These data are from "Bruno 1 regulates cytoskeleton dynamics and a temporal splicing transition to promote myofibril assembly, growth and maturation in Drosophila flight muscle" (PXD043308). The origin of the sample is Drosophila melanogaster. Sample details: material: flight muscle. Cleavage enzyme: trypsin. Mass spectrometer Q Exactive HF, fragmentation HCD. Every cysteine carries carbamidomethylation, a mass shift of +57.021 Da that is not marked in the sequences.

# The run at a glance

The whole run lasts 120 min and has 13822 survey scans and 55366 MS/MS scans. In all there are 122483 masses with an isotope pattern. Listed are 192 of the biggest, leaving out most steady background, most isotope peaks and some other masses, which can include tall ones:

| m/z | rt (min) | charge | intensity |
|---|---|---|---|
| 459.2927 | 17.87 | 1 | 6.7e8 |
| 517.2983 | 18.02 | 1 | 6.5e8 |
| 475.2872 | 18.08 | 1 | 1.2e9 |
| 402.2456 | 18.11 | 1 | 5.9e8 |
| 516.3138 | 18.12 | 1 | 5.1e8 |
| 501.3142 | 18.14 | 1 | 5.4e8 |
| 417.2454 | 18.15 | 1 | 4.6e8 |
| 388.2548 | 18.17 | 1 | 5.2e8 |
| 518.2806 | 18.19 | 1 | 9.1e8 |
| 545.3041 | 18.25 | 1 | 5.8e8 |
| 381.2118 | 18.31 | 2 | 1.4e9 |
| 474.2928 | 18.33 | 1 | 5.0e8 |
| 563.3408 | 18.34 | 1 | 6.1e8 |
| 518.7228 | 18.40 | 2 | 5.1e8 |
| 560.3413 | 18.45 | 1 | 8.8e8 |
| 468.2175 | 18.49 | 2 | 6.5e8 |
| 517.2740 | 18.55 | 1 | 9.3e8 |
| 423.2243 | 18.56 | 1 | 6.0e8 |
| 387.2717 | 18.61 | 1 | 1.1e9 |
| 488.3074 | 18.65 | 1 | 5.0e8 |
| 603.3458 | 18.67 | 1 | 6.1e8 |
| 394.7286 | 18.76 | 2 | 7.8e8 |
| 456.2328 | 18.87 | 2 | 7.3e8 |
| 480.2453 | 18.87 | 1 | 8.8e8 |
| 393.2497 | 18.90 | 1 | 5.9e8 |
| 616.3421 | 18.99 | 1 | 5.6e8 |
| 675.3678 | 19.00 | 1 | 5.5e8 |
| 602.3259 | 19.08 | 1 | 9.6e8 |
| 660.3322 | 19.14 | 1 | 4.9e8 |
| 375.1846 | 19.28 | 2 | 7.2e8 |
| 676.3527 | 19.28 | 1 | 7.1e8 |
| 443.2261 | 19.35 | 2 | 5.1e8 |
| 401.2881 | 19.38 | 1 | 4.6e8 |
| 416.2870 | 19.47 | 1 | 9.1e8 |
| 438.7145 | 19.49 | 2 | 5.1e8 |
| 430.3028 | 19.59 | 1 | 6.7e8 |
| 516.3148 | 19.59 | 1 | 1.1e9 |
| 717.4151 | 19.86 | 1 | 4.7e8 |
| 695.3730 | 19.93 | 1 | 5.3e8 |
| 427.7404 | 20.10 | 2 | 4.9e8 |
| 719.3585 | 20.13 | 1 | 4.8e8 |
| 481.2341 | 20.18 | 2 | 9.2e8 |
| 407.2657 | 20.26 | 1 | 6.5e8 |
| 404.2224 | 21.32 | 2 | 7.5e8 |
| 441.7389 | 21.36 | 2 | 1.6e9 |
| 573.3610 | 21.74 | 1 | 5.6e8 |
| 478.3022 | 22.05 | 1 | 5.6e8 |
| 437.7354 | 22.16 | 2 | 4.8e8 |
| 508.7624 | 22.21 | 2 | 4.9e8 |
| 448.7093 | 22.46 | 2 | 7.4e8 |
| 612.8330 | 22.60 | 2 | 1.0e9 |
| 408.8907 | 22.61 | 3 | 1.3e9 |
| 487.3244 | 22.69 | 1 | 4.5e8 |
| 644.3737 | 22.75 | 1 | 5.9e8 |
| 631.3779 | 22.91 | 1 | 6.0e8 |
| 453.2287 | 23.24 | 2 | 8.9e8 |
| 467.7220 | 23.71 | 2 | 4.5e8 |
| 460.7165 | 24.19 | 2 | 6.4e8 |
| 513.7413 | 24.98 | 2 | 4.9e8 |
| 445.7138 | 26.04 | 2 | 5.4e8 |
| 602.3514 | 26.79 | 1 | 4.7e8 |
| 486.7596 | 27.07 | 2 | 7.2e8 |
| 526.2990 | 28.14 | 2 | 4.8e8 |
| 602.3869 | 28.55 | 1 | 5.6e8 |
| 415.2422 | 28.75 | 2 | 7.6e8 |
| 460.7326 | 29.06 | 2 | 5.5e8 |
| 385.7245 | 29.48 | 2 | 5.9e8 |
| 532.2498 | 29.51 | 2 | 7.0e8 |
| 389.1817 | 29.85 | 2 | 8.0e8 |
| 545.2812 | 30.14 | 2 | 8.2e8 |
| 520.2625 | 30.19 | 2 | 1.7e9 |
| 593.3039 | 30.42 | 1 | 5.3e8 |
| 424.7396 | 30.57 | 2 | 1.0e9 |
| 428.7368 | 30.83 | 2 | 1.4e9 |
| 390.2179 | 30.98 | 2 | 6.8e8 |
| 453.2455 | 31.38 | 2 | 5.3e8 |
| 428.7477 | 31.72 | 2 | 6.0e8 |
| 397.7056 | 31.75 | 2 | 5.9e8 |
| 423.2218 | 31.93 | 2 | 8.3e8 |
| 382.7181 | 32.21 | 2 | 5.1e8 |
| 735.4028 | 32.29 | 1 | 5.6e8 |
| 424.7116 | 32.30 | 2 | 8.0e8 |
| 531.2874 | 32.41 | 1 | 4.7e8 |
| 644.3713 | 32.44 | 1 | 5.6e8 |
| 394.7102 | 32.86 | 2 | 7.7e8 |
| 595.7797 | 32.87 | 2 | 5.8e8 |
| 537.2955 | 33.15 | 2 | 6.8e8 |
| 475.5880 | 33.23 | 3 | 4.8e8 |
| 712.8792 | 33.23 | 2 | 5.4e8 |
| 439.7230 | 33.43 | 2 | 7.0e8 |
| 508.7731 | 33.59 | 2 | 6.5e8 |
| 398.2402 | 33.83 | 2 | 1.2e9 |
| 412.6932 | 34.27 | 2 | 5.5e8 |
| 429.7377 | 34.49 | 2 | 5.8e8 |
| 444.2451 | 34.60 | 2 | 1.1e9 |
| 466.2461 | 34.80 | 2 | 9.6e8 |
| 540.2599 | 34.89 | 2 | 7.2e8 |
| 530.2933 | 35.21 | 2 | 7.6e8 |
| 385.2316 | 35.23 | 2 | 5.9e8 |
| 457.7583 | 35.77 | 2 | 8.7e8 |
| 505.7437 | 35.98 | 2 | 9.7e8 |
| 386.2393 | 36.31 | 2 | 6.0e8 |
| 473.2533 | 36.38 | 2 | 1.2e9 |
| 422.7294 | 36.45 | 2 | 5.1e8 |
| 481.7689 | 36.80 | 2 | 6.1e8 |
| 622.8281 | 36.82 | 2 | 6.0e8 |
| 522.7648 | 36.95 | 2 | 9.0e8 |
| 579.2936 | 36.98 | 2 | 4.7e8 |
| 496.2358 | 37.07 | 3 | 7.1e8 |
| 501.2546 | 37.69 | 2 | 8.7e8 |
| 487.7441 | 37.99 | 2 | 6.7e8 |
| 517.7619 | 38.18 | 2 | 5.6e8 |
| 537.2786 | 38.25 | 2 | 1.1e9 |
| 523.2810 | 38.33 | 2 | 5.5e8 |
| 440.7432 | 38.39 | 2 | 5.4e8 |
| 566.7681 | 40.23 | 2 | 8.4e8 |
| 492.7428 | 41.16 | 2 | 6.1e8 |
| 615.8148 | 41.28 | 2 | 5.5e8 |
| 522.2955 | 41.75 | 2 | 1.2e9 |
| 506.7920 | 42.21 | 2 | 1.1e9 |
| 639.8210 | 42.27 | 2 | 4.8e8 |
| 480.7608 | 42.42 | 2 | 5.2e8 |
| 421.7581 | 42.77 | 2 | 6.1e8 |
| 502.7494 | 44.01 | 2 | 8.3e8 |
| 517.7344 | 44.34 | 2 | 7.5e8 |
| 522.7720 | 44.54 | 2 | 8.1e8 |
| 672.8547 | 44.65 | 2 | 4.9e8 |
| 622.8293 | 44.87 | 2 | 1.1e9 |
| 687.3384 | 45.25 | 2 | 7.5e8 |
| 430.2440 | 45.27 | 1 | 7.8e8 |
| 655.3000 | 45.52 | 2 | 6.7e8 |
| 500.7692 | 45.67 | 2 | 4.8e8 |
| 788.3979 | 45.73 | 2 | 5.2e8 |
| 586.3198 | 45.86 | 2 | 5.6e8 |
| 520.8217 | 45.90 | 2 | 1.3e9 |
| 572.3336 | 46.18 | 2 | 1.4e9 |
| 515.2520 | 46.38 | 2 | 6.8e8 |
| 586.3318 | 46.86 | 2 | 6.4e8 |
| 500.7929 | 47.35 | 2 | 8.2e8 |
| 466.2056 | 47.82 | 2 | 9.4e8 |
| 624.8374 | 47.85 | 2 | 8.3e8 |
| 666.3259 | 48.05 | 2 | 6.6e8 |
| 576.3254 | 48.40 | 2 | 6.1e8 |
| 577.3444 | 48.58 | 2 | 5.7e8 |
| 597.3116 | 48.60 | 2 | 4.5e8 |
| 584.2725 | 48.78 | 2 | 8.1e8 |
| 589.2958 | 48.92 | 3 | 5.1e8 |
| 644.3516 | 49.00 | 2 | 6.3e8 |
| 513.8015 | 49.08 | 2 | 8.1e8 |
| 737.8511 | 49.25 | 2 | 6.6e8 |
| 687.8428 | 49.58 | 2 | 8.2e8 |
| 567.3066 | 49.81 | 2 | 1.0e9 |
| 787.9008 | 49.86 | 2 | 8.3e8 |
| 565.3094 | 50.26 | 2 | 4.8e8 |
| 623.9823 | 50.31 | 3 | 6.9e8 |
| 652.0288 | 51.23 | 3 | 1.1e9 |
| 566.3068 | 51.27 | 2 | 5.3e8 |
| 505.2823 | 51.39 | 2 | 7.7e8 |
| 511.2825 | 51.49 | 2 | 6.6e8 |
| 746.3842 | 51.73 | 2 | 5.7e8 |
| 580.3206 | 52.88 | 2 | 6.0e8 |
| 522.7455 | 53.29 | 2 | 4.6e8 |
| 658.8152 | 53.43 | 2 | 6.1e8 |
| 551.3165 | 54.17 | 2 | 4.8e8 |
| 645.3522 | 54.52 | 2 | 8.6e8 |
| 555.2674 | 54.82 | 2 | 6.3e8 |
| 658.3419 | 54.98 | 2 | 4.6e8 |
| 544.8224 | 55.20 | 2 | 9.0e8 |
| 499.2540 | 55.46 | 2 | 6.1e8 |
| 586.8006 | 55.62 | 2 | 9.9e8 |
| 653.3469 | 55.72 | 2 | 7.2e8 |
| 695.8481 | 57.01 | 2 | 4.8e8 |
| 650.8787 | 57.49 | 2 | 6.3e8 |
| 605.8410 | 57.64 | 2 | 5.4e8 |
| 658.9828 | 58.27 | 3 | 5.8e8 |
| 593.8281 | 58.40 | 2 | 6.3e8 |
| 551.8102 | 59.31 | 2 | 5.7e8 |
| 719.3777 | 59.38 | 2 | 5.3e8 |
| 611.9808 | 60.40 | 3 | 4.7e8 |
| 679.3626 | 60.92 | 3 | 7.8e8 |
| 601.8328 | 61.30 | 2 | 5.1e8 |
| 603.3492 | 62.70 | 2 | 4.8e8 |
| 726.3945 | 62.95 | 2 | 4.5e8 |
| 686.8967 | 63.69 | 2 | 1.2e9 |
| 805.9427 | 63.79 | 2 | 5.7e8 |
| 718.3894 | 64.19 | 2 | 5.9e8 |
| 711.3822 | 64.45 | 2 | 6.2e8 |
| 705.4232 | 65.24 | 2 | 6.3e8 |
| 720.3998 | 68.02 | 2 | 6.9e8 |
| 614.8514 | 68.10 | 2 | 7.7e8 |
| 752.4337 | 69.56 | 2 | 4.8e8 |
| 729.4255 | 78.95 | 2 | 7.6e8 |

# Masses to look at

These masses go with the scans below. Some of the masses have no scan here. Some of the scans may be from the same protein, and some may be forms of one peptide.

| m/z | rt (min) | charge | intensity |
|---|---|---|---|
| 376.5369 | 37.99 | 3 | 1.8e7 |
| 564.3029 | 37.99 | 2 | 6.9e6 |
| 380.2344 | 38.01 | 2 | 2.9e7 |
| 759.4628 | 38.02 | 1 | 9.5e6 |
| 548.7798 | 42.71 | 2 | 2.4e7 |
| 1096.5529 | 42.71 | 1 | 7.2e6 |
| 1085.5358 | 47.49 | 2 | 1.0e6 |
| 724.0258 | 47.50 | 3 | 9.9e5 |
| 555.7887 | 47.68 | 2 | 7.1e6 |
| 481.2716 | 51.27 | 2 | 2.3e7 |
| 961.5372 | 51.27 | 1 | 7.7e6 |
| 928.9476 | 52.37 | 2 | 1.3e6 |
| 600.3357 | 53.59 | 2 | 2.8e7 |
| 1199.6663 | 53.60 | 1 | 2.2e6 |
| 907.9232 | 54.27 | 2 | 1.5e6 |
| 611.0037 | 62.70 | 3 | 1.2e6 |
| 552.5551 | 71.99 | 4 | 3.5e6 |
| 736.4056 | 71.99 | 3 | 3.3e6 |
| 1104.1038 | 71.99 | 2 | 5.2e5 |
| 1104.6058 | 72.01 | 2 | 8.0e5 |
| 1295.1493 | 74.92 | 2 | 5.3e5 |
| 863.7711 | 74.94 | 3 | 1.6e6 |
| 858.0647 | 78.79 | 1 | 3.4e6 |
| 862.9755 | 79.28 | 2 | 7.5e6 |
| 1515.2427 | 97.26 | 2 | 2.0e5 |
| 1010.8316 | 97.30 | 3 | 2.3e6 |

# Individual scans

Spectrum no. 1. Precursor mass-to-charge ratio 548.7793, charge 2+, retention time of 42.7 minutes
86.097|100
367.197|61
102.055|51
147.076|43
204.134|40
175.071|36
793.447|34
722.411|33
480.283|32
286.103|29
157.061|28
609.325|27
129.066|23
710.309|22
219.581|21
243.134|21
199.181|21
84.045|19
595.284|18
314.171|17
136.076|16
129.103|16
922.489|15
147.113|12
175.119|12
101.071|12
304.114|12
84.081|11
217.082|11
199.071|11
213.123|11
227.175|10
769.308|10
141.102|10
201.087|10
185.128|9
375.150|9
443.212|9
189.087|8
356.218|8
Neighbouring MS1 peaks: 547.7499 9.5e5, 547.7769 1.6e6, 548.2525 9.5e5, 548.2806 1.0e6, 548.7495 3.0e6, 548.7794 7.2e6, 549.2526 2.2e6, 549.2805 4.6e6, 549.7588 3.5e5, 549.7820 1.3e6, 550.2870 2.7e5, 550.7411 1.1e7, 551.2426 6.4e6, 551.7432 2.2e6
Fragment ions:
147.11,y1
204.13,y2
367.20,y3
480.28,y4
609.33,y5
722.41,y6
793.45,y7
922.49,y8
175.07,b2
304.11,b3
375.15,b4
129.10,y1-H2O
157.06,b2-H2O
286.10,b3-H2O
147.08,a2
185.13,int AL
189.09,int SE-CO
199.07,int SE-H2O
201.09,int EA
217.08,int SE
243.13,int LE
314.17,int EAL
356.22,int LEI
443.21,int EALE
84.05,imm. E-H2O
84.08,imm. K-NH3
86.10,imm. L/I
102.06,imm. E
136.08,imm. Y
Possible sequences: {"SSEALEIYGK": 0.99}

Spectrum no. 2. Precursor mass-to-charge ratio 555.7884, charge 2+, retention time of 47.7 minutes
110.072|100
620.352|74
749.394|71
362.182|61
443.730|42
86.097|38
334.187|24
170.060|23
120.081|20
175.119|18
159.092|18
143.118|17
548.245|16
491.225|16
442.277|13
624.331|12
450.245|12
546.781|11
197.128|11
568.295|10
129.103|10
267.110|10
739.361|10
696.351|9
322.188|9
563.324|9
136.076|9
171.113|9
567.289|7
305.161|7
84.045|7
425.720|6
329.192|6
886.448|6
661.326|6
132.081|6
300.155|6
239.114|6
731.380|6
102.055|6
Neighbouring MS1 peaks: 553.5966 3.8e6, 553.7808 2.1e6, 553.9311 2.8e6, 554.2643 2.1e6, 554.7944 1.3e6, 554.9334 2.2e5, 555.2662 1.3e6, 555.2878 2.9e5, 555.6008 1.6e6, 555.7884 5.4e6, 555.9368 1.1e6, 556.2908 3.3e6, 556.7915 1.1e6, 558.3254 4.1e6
Fragment ions:
175.12,y1
322.19,y2
450.25,y3
563.32,y4
620.35,y5
749.39,y6
886.45,y7
443.73,y7^2
362.18,b3
491.23,b4
548.25,b5
661.33,b6
305.16,y2-NH3
731.38,y6-H2O
84.05,a1
197.13,a2
334.19,a3
546.78,parent-H2O^2
143.12,int GL-CO
171.11,int GL
239.11,int HE-CO
267.11,int HE
300.16,int EGL
86.10,imm. L/I
102.06,imm. E
110.07,imm. H
120.08,imm. F
Possible sequences: {"[-17.0265]-QIHEGLQFR": 0.99}

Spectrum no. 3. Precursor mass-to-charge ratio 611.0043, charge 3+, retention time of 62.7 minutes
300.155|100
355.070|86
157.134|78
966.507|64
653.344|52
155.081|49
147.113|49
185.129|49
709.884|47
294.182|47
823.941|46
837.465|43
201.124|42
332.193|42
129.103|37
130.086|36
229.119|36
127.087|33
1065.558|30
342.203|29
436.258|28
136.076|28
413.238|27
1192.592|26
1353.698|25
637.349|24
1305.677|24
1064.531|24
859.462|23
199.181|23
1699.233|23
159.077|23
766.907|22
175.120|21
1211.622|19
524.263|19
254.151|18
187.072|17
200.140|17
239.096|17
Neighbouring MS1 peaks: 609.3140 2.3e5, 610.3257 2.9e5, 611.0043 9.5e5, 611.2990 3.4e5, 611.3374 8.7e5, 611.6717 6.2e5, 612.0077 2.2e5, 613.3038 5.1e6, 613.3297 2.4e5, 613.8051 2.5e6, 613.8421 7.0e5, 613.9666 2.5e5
Fragment ions:
147.11,y1
294.18,y2
436.26,y4
1064.53,y9
1192.59,y10
1305.68,y11
653.34,y11^2
709.88,y12^2
823.94,y14^2
859.46,y15^2
185.13,b2
300.16,b3
413.24,b4
129.10,y1-H2O
130.09,y1-NH3
524.26,y9-NH3^2
157.13,a2
159.08,int AD-CO
187.07,int AD
201.12,int DL-CO
229.12,int DL
342.20,int DLL
Possible sequences: {"LADLLLQEERVDAAFK": 0.99}

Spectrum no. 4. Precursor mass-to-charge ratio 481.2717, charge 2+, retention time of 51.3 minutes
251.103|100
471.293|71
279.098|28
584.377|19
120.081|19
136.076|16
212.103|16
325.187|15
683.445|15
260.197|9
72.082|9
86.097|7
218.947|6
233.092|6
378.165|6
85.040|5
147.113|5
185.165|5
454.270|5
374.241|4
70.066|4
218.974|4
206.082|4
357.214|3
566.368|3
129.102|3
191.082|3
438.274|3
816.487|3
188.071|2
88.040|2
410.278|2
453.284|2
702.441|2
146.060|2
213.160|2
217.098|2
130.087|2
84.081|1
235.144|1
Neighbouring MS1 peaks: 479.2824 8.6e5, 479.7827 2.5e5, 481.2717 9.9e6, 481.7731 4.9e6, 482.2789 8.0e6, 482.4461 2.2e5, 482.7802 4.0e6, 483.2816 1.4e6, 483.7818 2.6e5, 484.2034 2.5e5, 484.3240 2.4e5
Fragment ions:
147.11,y1
260.20,y2
374.24,y3
471.29,y4
584.38,y5
683.45,y6
279.10,b2
378.17,b3
129.10,y1-H2O
130.09,y1-NH3
357.21,y3-NH3
453.28,y4-H2O
454.27,y4-NH3
88.04,a1
251.10,a2
185.17,int VI-CO
212.10,int PN
213.16,int VI
325.19,int IPN
438.27,int IPNL
70.07,imm. P
72.08,imm. V
84.08,imm. K-NH3
86.10,imm. L/I
136.08,imm. Y
Possible sequences: {"DYVIPNLK": 0.99}

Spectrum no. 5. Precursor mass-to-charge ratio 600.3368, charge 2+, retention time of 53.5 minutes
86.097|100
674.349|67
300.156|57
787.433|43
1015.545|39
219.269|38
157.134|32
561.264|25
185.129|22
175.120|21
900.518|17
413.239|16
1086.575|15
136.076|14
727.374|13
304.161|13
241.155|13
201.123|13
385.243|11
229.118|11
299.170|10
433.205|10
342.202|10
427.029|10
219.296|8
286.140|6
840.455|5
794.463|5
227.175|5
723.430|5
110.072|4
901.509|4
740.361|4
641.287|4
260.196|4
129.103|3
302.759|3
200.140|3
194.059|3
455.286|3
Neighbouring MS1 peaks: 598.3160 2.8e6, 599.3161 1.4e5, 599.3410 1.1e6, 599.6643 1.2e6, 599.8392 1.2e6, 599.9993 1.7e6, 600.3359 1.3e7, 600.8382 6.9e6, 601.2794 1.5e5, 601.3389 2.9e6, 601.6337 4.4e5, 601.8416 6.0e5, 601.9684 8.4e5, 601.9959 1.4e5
Against scan 3, this peptide measures about 631.33 Da lighter. The peaks in common include scan 3's b2, b3 and b4. Shifted by that mass: that scan's y9 to 433.21 (y3 here), y10 to 561.26 (y4 here), y11 to 674.35 (y5 here).
Fragment ions:
175.12,y1
304.16,y2
433.21,y3
561.26,y4
674.35,y5
787.43,y6
900.52,y7
1015.55,y8
1086.58,y9
185.13,b2
300.16,b3
413.24,b4
157.13,a2
385.24,a4
201.12,int DL-CO
227.18,int LL
229.12,int DL
342.20,int DLL
455.29,int DLLL
86.10,imm. L/I
Possible sequences: {"LADLLLQEER": 0.99}
Likely co-fragmented peptide: LRNDLDLYANVVHVR, 3+, precursor 599.66. Ions: y6 723.43, b6 727.37, y7 794.46, b7 840.46

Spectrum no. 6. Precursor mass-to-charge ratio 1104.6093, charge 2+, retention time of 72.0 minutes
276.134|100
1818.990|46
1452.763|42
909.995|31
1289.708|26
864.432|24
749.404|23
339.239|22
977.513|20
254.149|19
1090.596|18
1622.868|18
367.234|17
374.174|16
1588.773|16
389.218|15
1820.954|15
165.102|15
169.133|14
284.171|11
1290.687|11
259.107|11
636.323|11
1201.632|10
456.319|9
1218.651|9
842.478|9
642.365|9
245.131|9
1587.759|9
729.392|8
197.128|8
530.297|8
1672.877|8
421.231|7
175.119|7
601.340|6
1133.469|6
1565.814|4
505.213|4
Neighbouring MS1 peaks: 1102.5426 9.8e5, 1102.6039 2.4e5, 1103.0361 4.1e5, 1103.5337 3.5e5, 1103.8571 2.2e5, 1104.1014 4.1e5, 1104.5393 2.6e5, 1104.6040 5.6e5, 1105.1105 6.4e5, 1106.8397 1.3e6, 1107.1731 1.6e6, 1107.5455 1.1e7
Fragment ions:
284.17,y2
421.23,y3
636.32,y5
749.40,y6
864.43,y7
977.51,y8
1090.60,y9
1218.65,y10
1289.71,y11
1452.76,y12
1622.87,y14
1818.99,y16
910.00,y16^2
276.13,b2
389.22,b3
642.37,b6
1201.63,y10-NH3
259.11,b2-NH3
169.13,int PV-CO
197.13,int PV
254.15,int PVG
367.23,int IPVG
530.30,int PVGIY
Possible sequences: {"FQIPVGIYAQLIDLNTHHK isolated at M+1": 0.99}

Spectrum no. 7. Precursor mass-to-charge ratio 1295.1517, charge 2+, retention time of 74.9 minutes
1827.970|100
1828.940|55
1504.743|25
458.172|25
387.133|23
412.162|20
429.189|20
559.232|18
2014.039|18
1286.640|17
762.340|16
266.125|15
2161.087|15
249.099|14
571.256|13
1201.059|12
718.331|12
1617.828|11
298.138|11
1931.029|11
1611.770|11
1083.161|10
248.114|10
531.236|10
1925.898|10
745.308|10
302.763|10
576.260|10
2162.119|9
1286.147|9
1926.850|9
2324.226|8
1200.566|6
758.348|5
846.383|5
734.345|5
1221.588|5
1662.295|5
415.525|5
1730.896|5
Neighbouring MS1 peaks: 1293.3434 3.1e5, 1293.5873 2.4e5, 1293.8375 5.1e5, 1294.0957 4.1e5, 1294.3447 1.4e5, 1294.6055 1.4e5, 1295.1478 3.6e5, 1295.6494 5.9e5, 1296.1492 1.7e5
Fragment ions:
1504.74,y13
1617.83,y14
1730.90,y15
1827.97,y16
2014.04,y17
2161.09,y18
266.13,b2
429.19,b3
576.26,b4
762.34,b5
248.11,b2-H2O
249.10,b2-NH3
412.16,b3-NH3
559.23,b4-NH3
745.31,b5-NH3
758.35,b12-NH3^2
734.35,a5
1286.15,parent-H2O^2
1286.64,parent-NH3^2
Possible sequences: {"QHYFWPLICSAESNQVLEIVR": 0.90}

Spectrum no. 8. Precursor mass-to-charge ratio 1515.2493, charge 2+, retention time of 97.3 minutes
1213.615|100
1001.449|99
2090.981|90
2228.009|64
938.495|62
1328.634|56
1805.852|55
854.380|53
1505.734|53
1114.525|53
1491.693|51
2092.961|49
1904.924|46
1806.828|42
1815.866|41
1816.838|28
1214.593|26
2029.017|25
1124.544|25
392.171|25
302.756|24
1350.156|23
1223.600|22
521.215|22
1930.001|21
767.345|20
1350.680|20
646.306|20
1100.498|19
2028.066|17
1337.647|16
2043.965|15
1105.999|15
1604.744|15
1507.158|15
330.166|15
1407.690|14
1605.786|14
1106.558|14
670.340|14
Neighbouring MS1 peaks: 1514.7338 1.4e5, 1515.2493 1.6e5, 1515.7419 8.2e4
Fragment ions:
392.17,y3
521.22,y4
767.35,y6
854.38,y7
1001.45,y8
1100.50,y9
1213.62,y10
1328.63,y11
1491.69,y12
1805.85,y15
1904.92,y16
2090.98,y18
2228.01,y19
1114.53,y19^2
1350.16,y24^2
1407.69,y25^2
330.17,b3
938.50,b9
1124.54,b11
1337.65,b13
1815.87,b17
2028.07,b19
1106.00,y19-NH3^2
670.34,b7-H2O
1106.56,b11-H2O
1505.73,parent-H2O^2
Possible sequences: {"LTDLSTGIHGEVNSLYDLVFSFVECGR isolated at M+1": 0.99}

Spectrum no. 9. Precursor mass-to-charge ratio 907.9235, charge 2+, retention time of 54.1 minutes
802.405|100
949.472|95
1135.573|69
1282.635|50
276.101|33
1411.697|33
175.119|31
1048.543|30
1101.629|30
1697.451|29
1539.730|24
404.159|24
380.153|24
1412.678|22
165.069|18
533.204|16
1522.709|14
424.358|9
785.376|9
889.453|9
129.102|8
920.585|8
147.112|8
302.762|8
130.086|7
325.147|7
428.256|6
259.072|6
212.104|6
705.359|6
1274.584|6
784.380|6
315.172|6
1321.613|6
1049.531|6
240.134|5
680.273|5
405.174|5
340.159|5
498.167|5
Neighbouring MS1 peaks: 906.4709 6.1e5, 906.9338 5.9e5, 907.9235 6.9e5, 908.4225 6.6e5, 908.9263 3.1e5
Fragment ions:
175.12,y1
705.36,y6
802.41,y7
949.47,y8
1048.54,y9
1135.57,y10
1282.64,y11
1411.70,y12
1539.73,y13
276.10,b2
404.16,b3
533.20,b4
680.27,b5
785.38,y7-NH3
1522.71,y13-NH3
212.10,b2-CH4SO
259.07,b2-NH3
340.16,b3-CH4SO
405.17,int QEF
Possible sequences: {"M[+15.9949]QQEFSVFPNSETVR": 0.99}

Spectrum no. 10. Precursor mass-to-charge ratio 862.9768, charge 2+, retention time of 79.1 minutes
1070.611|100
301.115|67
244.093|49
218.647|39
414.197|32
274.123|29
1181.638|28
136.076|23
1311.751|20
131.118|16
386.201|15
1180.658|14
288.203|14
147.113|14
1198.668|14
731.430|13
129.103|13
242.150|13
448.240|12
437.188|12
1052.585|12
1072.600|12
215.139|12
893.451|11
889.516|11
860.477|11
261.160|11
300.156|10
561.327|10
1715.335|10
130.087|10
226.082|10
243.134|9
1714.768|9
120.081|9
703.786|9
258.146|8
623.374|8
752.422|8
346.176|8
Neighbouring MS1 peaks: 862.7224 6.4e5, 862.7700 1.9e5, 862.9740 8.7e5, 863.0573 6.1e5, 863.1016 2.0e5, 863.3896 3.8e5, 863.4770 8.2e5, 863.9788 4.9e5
Fragment ions:
147.11,y1
448.24,y4
561.33,y5
731.43,y7
860.48,y8
1070.61,y10
1198.67,y11
1311.75,y12
244.09,b2
301.12,b3
414.20,b4
129.10,y1-H2O
130.09,y1-NH3
1180.66,y11-H2O
1181.64,y11-NH3
226.08,b2-H2O
386.20,a4
215.14,int LE-CO
242.15,int LQ
243.13,int LE
300.16,int EGL
623.37,int PLEGLI
Possible sequences: {"NEGLLQPLEGLIEATK": 0.99}

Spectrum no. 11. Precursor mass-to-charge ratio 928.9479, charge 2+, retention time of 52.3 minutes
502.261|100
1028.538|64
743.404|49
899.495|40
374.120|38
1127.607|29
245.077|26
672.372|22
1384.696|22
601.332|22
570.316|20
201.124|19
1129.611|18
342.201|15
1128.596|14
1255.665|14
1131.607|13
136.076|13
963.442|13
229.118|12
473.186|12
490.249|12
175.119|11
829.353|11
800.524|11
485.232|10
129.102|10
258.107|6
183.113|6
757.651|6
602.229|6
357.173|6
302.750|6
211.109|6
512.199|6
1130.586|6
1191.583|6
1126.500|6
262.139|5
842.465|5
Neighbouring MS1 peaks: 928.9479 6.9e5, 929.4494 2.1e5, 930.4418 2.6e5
Fragment ions:
175.12,y1
502.26,y4
601.33,y5
672.37,y6
743.40,y7
842.47,y8
899.50,y9
1028.54,y10
1127.61,y11
1255.67,y12
1384.70,y13
245.08,b2
374.12,b3
473.19,b4
602.23,b5
829.35,b7
485.23,y4-NH3
201.12,int EV-CO
211.11,int EV-H2O
229.12,int EV
258.11,int EQ
Possible sequences: {"DEEVEQVEGVAAVPTER": 0.99}

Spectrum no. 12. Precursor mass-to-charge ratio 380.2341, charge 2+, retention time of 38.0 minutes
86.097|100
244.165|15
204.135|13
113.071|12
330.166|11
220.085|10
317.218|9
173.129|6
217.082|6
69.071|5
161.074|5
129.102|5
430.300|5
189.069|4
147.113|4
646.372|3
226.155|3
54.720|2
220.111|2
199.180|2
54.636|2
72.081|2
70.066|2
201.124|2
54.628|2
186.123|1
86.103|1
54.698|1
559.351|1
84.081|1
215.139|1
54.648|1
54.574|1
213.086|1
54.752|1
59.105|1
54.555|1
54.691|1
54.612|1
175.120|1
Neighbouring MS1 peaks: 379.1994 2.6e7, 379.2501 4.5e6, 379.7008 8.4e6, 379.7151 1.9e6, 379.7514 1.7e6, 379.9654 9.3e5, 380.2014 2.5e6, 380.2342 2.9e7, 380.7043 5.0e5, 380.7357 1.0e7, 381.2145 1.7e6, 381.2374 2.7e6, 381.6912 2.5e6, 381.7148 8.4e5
Fragment ions:
147.11,y1
204.14,y2
317.22,y3
430.30,y4
646.37,y6
201.12,b2
330.17,b3
129.10,y1-H2O
186.12,y2-H2O
173.13,a2
217.08,int SE
84.08,imm. K-NH3
86.10,imm. L/I
Possible sequences: {"ISELLGK": 0.85, "ITDIIGK": 0.15}

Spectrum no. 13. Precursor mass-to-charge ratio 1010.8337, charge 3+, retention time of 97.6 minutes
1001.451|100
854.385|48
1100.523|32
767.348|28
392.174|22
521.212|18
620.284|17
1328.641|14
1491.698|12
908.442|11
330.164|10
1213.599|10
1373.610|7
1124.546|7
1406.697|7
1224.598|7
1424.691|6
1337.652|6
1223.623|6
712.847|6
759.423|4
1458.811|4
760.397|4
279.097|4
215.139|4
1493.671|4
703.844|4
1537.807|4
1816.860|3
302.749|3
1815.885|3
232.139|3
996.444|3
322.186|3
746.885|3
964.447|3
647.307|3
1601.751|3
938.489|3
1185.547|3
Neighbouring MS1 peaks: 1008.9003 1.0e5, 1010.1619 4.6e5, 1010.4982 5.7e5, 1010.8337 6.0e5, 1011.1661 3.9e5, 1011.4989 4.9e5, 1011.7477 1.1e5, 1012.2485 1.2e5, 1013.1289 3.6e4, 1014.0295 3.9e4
Fragment ions:
232.14,y2
392.17,y3
521.21,y4
620.28,y5
767.35,y6
854.39,y7
1001.45,y8
1100.52,y9
1213.60,y10
1328.64,y11
1491.70,y12
215.14,b2
330.16,b3
938.49,b9
1124.55,b11
1223.62,b12
1337.65,b13
1424.69,b14
712.85,b14^2
1537.81,b15
1815.89,b17
908.44,b17^2
1406.70,b14-H2O
703.84,b14-H2O^2
760.40,b15-H2O^2
279.10,int YD
Possible sequences: {"LTDLSTGIHGEVNSLYDLVFSFVECGR isolated at M+2": 0.99}

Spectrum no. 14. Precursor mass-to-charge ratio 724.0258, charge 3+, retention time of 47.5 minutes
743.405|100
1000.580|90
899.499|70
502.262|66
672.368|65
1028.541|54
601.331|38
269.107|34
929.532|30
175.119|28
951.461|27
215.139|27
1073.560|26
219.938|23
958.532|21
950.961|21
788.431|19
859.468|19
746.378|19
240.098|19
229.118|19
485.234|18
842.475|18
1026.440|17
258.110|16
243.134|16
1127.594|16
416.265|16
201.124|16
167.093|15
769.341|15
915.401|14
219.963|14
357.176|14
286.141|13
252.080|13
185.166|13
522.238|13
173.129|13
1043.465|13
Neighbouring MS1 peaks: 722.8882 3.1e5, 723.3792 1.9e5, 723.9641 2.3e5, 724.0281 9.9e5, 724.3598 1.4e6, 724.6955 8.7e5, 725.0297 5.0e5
Against scan 11, this peptide measures about 313.17 Da heavier. Shared peaks include scan 11's y1, y4, y5, y6, y7, y8, y9 and y10. Moved by the same mass: that scan's b5 to 915.40 (b8 here).
Fragment ions:
175.12,y1
502.26,y4
601.33,y5
672.37,y6
743.41,y7
842.48,y8
899.50,y9
1028.54,y10
915.40,b8
1043.47,b9
522.24,b9^2
485.23,y4-NH3
769.34,b7-NH3
1026.44,b9-NH3
201.12,int EV-CO
229.12,int EV
240.10,int EQ-H2O
258.11,int EQ
286.14,int VEG
357.18,int VEQ
Possible sequences: {"QGKDEEVEQVEGVAAVPTER": 0.99}

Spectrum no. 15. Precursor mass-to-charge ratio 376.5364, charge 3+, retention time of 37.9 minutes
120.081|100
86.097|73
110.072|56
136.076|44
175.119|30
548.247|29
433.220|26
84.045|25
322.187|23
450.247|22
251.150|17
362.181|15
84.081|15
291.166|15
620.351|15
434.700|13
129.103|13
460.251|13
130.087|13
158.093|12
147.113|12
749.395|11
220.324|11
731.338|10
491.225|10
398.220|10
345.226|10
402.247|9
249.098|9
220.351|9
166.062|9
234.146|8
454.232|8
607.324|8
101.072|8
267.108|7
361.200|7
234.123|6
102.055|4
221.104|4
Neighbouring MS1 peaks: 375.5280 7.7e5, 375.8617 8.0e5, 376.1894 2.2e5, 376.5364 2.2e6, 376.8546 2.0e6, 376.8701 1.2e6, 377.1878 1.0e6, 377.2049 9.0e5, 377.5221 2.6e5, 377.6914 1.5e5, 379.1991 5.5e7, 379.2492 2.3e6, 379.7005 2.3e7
Against scan 2, the neutral mass is about 17.03 Da heavier. The peaks in common include scan 2's y1, y2, y3, y5 and y6.
Fragment ions:
175.12,y1
322.19,y2
450.25,y3
620.35,y5
749.40,y6
158.09,y1-NH3
433.22,y3-NH3
361.20,b3-H2O
362.18,b3-NH3
491.23,b4-NH3
548.25,b5-NH3
101.07,a1
249.10,int HE-H2O
251.15,int IH
267.11,int HE
84.05,imm. E-H2O
86.10,imm. L/I
102.06,imm. E
110.07,imm. H
120.08,imm. F
Possible sequences: {"QIHEGLQFR": 0.99}
Likely co-fragmented peptide: FLHYNYGSK, 3+, precursor 376.85. Ions: y1 147.11, y2 234.15, y3 291.17, b3 398.22, y4 454.23, y6 731.34

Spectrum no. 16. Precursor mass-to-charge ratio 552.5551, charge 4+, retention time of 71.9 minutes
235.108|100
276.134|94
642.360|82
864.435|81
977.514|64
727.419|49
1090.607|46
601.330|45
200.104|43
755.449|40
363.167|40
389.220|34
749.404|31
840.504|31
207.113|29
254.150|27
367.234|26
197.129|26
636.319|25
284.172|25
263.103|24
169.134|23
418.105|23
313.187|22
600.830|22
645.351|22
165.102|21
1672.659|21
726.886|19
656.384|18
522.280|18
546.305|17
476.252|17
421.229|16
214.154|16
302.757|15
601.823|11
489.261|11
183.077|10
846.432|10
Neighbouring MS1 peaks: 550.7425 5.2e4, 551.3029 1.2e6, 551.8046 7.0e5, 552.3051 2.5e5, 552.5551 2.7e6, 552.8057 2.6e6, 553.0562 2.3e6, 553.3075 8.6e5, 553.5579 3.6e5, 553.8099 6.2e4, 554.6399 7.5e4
Fragment ions:
284.17,y2
421.23,y3
522.28,y4
636.32,y5
749.40,y6
864.44,y7
977.51,y8
489.26,y8^2
1090.61,y9
645.35,y11^2
726.89,y12^2
276.13,b2
389.22,b3
642.36,b6
755.45,b7
846.43,y7-H2O
600.83,y10-H2O^2
601.33,y10-NH3^2
169.13,int PV-CO
197.13,int PV
200.10,int AQ
207.11,int YA-CO
235.11,int YA
254.15,int PVG
313.19,int AQL
363.17,int YAQ
367.23,int IPVG
476.25,int IYAQ
Possible sequences: {"FQIPVGIYAQLIDLNTHHK": 0.99}

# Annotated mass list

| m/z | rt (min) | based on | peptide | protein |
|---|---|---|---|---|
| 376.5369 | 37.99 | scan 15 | QIHEGLQFR | bsf |
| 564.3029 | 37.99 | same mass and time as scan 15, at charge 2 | QIHEGLQFR | bsf |
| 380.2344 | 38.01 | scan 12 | ISELLGK | bsf |
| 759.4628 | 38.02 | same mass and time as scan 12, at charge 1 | ISELLGK | bsf |
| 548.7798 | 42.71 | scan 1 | SSEALEIYGK | bsf |
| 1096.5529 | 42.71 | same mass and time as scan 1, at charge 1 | SSEALEIYGK | bsf |
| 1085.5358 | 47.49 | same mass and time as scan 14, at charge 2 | QGKDEEVEQVEGVAAVPTER | bsf |
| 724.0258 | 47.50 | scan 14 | QGKDEEVEQVEGVAAVPTER | bsf |
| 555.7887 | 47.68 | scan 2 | [-17.0265]-QIHEGLQFR | bsf |
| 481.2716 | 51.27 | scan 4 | DYVIPNLK | bsf |
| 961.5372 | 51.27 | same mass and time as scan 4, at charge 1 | DYVIPNLK | bsf |
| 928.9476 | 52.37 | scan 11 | DEEVEQVEGVAAVPTER | bsf |
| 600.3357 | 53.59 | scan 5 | LADLLLQEER | bsf |
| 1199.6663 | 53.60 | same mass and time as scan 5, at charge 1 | LADLLLQEER | bsf |
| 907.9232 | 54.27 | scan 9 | M[+15.9949]QQEFSVFPNSETVR | bsf |
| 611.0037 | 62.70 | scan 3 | LADLLLQEERVDAAFK | bsf |
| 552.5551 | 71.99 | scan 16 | FQIPVGIYAQLIDLNTHHK | bsf |
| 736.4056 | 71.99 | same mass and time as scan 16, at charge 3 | FQIPVGIYAQLIDLNTHHK | bsf |
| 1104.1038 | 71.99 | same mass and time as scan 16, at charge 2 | FQIPVGIYAQLIDLNTHHK | bsf |
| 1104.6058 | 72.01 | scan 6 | FQIPVGIYAQLIDLNTHHK isolated at M+1 | bsf |
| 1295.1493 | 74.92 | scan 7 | QHYFWPLICSAESNQVLEIVR | bsf |
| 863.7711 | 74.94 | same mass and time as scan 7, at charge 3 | QHYFWPLICSAESNQVLEIVR | bsf |
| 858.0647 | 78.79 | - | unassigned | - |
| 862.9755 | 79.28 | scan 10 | NEGLLQPLEGLIEATK | bsf |
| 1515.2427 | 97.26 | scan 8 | LTDLSTGIHGEVNSLYDLVFSFVECGR isolated at M+1 | bsf |
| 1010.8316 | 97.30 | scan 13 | LTDLSTGIHGEVNSLYDLVFSFVECGR isolated at M+2 | bsf |

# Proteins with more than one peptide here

- Scans 1, 2, 3, 4, 5, 6, 7, 8, 9, 10, 11, 12, 13, 14, 15 and 16: 13 peptides of Leucine-rich PPR motif-containing protein, mitochondrial (bsf, Q9VJ86). These scans cover residues 419-439, 441-463, 540-568, 627-633, 706-724, 726-735, 753-768, 880-906 and 935-950 of its 1412 residues.